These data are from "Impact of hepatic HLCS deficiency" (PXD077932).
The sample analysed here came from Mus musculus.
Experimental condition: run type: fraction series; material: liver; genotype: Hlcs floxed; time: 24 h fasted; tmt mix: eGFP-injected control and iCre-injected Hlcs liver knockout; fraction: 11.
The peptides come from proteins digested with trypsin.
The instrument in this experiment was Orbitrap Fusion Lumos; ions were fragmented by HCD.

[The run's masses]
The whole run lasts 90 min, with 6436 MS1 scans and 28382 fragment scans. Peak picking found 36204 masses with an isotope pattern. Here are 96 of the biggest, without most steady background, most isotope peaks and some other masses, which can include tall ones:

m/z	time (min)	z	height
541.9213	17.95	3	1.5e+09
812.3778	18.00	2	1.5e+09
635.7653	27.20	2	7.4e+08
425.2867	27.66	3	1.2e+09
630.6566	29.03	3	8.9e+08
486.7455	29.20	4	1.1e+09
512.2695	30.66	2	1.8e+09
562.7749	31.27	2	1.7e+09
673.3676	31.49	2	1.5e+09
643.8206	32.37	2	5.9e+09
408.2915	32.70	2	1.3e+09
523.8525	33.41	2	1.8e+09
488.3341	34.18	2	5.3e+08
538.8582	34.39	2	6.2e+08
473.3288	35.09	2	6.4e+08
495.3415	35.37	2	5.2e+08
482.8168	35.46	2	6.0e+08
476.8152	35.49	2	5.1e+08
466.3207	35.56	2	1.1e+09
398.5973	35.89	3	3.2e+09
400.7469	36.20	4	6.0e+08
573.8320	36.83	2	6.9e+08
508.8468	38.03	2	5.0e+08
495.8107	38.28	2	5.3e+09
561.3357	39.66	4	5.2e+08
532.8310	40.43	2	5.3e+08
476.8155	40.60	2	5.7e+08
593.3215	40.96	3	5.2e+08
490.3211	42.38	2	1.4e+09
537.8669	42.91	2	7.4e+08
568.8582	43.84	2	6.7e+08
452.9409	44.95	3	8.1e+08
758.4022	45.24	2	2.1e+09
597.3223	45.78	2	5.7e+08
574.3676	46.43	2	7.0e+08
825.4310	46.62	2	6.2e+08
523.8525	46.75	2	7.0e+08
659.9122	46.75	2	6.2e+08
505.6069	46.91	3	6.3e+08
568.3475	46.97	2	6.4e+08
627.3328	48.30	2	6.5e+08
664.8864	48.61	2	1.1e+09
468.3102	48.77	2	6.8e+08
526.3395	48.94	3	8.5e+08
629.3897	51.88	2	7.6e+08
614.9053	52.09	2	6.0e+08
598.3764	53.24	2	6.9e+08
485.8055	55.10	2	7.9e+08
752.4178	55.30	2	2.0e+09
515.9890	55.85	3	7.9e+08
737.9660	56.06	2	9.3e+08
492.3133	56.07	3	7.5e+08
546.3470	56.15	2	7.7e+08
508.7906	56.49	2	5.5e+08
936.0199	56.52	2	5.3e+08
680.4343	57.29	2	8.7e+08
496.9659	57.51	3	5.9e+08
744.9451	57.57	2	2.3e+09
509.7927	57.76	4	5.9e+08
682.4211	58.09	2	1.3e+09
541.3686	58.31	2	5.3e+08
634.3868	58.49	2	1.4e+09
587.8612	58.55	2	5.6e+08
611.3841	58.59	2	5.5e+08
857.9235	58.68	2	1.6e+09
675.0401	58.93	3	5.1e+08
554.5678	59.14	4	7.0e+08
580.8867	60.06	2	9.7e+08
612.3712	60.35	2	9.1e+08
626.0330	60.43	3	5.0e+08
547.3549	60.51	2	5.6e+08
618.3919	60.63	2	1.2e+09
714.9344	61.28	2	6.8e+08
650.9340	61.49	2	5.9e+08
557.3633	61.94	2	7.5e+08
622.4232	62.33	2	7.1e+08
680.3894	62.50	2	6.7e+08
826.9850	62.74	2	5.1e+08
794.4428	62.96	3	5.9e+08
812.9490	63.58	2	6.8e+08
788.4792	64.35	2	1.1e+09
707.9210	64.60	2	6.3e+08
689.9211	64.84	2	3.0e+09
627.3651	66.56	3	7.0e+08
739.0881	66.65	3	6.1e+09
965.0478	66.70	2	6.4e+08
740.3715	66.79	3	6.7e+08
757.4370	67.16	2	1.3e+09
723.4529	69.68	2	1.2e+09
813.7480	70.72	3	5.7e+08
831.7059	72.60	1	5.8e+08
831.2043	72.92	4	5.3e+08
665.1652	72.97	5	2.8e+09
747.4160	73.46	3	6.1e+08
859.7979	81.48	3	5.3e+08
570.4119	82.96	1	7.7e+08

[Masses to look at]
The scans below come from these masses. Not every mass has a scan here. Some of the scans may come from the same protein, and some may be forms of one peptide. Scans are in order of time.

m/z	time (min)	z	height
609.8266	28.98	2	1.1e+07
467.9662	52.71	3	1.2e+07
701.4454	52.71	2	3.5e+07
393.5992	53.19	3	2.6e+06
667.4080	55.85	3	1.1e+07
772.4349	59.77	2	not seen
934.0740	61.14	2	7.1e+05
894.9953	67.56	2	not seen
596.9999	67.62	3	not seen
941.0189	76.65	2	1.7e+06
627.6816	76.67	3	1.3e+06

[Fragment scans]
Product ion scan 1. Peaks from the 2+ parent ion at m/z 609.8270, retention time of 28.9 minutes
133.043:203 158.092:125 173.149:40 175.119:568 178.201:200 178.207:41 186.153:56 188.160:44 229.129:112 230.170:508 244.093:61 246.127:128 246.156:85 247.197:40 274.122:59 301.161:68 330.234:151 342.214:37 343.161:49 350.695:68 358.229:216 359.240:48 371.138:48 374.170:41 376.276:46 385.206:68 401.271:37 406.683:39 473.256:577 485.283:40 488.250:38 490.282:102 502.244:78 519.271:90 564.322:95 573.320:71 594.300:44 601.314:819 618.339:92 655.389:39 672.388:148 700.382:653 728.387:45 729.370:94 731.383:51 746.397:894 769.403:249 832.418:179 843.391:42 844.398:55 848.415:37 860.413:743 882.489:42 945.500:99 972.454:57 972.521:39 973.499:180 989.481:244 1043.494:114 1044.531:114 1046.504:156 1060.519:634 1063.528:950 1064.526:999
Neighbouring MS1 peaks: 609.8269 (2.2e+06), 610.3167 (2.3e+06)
Identified fragments:
ion	m/z
y1	175.119
y2	246.156
y3	359.240
y4	519.271
y5	618.339
y6	746.397
b1	358.229
b2	473.256
b3	601.314
b4	700.382
b5	860.413
b6	973.499
b7	1044.531
y1-NH3	158.092
y2-NH3	229.129
y3-NH3	342.214
y4-NH3	502.244
y5-NH3++	301.161
y6-NH3	729.370
y7-NH3	844.398
b5-NH3	843.391
a1	330.234
a3	573.320
a4	672.388
a5	832.418
a6	945.500
int DQ	244.093
int C(cam)I-CO	246.127
int C(cam)I	274.122
int DQV	343.161
immonium C(cam)	133.043
whole tag	230.170
Top candidate: (tmt)-QDQVC(cam)IAR, 0.99

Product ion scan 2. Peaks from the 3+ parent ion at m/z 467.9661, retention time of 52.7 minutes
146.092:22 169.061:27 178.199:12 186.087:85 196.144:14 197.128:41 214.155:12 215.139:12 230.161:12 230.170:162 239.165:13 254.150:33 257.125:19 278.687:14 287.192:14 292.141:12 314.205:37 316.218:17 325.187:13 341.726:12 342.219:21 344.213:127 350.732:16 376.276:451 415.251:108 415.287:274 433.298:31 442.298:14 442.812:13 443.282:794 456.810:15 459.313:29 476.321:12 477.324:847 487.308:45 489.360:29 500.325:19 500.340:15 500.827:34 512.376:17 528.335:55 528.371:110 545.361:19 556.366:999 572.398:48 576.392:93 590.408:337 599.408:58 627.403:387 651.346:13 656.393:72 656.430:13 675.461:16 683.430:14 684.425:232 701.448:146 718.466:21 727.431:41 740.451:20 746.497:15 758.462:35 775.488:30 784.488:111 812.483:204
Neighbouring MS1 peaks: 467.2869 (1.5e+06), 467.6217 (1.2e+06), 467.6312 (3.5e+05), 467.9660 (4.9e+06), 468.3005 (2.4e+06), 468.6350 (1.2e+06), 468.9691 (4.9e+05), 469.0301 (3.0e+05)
Identified fragments:
ion	m/z
y1	376.276
y2	477.324
y2++	239.165
y3	590.408
y4	718.466
y5	775.488
b1	287.192
b2	344.213
b3	443.282
b4	556.366
b5	627.403
b6	684.425
b7	812.483
y2-H2O	459.313
y2-H2O++	230.161
y3-H2O	572.398
y4-H2O++	350.732
y5-NH3	758.462
y6-NH3++	415.251
a2	316.218
a3	415.287
a4	528.371
a5	599.408
a6	656.430
a7	784.488
p++	701.448
int GQ	186.087
int LT-H2O	197.128
int LT	215.139
int AGQ	257.125
whole tag	230.170
Top candidate: (tmt)-GGVLAGQLTK(tmt), 0.99

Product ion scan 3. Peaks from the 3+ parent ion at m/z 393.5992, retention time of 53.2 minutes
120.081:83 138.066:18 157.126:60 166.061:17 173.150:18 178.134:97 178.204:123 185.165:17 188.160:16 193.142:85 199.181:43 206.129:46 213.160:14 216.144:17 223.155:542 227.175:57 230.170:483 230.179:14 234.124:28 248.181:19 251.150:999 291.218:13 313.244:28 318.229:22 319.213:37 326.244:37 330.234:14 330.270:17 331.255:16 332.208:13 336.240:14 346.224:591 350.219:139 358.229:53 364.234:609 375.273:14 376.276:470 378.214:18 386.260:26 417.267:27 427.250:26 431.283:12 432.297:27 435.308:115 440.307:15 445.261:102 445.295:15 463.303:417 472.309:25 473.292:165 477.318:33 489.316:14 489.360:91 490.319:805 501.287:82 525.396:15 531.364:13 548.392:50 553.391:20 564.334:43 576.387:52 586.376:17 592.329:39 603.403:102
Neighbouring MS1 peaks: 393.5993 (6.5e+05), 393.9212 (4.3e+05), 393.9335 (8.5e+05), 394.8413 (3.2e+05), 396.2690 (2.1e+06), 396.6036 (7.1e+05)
Identified fragments:
ion	m/z
y1	376.276
y2	490.319
y3	603.403
b2	251.150
b3	364.234
b4	463.303
b5	576.387
y2-H2O	472.309
y2-NH3	473.292
y3-NH3	586.376
b3-H2O	346.224
b4-H2O	445.295
a2	223.155
a3	336.240
a4	435.308
a5	548.392
int IV-CO	185.165
int LI-CO	199.181
int IV	213.160
int LI	227.175
int LIV	326.244
whole tag	230.170
Top candidate: HLIVLINK(tmt), 0.99

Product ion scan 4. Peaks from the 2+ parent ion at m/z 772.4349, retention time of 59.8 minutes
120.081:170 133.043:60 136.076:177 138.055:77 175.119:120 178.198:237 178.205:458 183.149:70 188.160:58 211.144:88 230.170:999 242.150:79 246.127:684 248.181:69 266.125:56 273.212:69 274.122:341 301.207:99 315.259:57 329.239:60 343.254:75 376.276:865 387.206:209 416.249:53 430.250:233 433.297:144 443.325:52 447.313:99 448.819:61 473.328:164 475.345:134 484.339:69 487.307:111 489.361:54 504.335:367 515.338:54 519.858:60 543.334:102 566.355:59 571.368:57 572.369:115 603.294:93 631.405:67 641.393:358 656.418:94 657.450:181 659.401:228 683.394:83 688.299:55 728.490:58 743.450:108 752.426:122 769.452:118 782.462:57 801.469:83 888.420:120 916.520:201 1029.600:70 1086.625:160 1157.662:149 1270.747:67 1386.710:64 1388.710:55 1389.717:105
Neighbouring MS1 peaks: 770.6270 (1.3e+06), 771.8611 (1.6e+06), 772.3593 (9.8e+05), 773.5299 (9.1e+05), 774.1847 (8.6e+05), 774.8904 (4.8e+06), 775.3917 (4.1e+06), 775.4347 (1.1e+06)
Identified fragments:
ion	m/z
y1	376.276
y2	504.335
y3	641.393
y4	769.452
y5	916.520
y6	1029.600
y7	1086.625
y8	1157.662
y9	1270.747
b2	274.122
b3	387.206
y2-NH3	487.307
y4-NH3	752.426
a1	133.043
a2	246.127
int LAG	242.150
int QH	266.125
immonium F	120.081
whole tag	230.170
Top candidate: C(cam)LLAGLFQHQK(tmt), 0.99

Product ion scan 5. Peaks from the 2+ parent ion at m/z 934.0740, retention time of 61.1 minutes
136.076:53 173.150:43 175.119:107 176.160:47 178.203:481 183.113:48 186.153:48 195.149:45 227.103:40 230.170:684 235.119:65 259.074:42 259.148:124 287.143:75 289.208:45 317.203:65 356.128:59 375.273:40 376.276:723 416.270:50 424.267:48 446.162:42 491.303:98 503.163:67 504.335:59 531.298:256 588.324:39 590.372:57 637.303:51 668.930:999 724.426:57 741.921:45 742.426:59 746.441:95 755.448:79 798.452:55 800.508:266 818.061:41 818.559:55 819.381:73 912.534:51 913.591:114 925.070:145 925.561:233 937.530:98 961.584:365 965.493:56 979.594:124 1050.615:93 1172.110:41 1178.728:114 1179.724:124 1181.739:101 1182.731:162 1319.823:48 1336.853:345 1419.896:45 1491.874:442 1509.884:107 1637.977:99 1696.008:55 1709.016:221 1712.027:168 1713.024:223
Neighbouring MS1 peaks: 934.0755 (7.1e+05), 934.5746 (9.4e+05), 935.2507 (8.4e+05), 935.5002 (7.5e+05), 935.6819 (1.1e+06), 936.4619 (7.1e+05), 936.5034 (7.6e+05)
Identified fragments:
ion	m/z
y1	376.276
y2	491.303
y3	590.372
y5	800.508
y6	913.591
y10	1336.853
y10++	668.930
b1	317.203
b2	416.270
b3	531.298
b4	588.324
b6	798.452
b12	1491.874
b12++	746.441
y10-NH3	1319.823
b7-NH3	937.530
b8-NH3	1050.615
a1	289.208
p-H2O++	925.070
p-NH3++	925.561
int GPIR	424.267
whole tag	230.170
Top candidate: (tmt)-SVDGPIRLPIVDK(tmt), 0.99

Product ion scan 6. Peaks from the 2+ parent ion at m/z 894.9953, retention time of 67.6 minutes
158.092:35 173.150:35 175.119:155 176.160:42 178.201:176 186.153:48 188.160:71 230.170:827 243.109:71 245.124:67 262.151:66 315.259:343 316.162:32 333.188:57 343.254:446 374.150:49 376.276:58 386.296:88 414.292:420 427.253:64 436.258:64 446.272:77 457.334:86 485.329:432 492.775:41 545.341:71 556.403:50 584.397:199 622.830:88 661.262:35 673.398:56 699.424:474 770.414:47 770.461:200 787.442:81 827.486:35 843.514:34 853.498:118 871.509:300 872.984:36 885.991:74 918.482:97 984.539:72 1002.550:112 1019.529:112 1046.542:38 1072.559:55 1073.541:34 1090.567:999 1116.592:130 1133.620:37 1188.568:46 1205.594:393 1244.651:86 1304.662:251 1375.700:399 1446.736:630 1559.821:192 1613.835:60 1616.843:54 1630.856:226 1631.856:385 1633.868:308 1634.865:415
Identified fragments:
ion	m/z
y1	175.119
y2	262.151
y3	333.188
y4	446.272
y5	545.341
y6	673.398
y7	787.442
y8	918.482
y9	1019.529
y10	1090.567
y11	1205.594
y12	1304.662
y13	1375.700
y14	1446.736
b1	343.254
b2	414.292
b3	485.329
b4	584.397
b5	699.424
b6	770.461
b7	871.509
b8	1002.550
b9	1116.592
b10	1244.651
y1-NH3	158.092
y2-NH3	245.124
y3-NH3	316.162
y7-NH3	770.414
y10-H2O	1072.559
y10-NH3	1073.541
y11-NH3	1188.568
b7-H2O	853.498
b8-H2O	984.539
a1	315.259
a2	386.296
a3	457.334
a4	556.403
a7	843.514
p-H2O++	885.991
int NQ	243.109
int MNQ	374.150
whole tag	230.170
Top candidate: (tmt)-LAAVDATMNQVLASR, 0.99

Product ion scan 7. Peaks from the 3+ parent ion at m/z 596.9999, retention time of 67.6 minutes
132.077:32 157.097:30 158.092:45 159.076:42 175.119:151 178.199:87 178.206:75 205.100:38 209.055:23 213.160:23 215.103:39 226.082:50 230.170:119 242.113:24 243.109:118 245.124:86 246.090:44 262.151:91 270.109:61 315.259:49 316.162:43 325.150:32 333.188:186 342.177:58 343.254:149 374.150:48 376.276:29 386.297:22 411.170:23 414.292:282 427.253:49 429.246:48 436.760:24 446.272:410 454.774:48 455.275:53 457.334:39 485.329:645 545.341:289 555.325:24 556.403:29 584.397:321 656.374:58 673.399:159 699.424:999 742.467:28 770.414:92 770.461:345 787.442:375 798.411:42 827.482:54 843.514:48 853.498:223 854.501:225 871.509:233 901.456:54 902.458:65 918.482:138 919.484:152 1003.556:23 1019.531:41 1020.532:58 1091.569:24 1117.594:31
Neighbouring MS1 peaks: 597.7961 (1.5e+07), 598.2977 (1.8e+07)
The same neutral mass as scan 6, at another charge and at about the same time. Shared peaks include scan 6's y2, y3, y4, y5, y6, y7, y8 and y9.
Identified fragments:
ion	m/z
y1	175.119
y2	262.151
y3	333.188
y4	446.272
y5	545.341
y6	673.399
y7	787.442
y8	918.482
y9	1019.531
b1	343.254
b2	414.292
b3	485.329
b4	584.397
b5	699.424
b6	770.461
b7	871.509
y1-NH3	158.092
y2-NH3	245.124
y3-NH3	316.162
y4-NH3	429.246
y6-NH3	656.374
y7-NH3	770.414
y8-NH3	901.456
b7-H2O	853.498
a1	315.259
a2	386.297
a3	457.334
a4	556.403
a6	742.467
a7	843.514
int AS	159.076
int VL	213.160
int VD	215.103
int NQ	243.109
int MN	246.090
int NQV	342.177
int MNQ	374.150
whole tag	230.170
b7-H2O isotope	854.501
y8 isotope	919.484
Top candidate: (tmt)-LAAVDATMNQVLASR, 0.99

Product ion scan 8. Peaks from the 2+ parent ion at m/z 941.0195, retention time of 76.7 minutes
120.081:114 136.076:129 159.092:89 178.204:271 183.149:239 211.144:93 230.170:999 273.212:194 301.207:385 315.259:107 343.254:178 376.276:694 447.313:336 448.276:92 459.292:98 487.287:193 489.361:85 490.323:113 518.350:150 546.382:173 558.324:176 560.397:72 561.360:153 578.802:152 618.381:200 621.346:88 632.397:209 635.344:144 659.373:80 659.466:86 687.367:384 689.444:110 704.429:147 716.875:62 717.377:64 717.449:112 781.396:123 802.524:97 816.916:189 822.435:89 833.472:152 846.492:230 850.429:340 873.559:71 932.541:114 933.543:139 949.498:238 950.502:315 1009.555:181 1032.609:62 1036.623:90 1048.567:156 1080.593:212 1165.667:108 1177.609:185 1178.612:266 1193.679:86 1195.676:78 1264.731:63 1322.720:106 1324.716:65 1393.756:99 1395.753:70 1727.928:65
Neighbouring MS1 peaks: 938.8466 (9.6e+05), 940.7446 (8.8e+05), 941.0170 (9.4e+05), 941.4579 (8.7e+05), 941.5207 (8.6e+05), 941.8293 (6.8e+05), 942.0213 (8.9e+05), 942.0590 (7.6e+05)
Identified fragments:
ion	m/z
y1	376.276
y2	447.313
y3	518.350
y4	704.429
y5	833.472
y6	932.541
b1	301.207
b2	487.287
b3	558.324
b4	687.367
b5	850.429
b6	949.498
b7	1048.567
b8	1177.609
a1	273.212
a2	459.292
a4	659.373
a5	822.435
immonium Y	136.076
immonium W	159.092
whole tag	230.170
b8 isotope	1178.612
Top candidate: (tmt)-AWAEYVVEWAAK(tmt), 0.99

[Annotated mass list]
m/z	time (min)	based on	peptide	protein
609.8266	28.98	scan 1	(tmt)-QDQVC(cam)IAR	Gspt1 (or a close relative)
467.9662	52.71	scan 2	(tmt)-GGVLAGQLTK(tmt)	Acp6
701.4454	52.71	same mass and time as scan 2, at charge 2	(tmt)-GGVLAGQLTK(tmt)	Acp6
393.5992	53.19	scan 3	HLIVLINK(tmt)	Gspt1
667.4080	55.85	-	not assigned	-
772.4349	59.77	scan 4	C(cam)LLAGLFQHQK(tmt)	Acp6
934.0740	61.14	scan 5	(tmt)-SVDGPIRLPIVDK(tmt)	Gspt1
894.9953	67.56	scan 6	(tmt)-LAAVDATMNQVLASR	a variant or close relative of Pdia6
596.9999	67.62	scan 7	(tmt)-LAAVDATMNQVLASR	a variant or close relative of Pdia6
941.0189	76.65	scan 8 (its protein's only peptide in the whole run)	(tmt)-AWAEYVVEWAAK(tmt)	Smim15 (rests on one peptide)
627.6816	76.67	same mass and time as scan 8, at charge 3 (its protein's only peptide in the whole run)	(tmt)-AWAEYVVEWAAK(tmt)	Smim15 (rests on one peptide)

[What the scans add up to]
- Scans 1, 3 and 5: 3 peptides of Eukaryotic peptide chain release factor GTP-binding subunit ERF3A (Gspt1, Q8R050). These scans cover residues 351-358, 434-446 and 586-593 of its 636 residues. 1 of the peptides could also come from a close relative.
- Scans 2 and 4: 2 peptides of Lysophosphatidic acid phosphatase type 6 (Acp6, Q8BP40). These scans cover residues 110-119 and 168-178 of its 418 residues.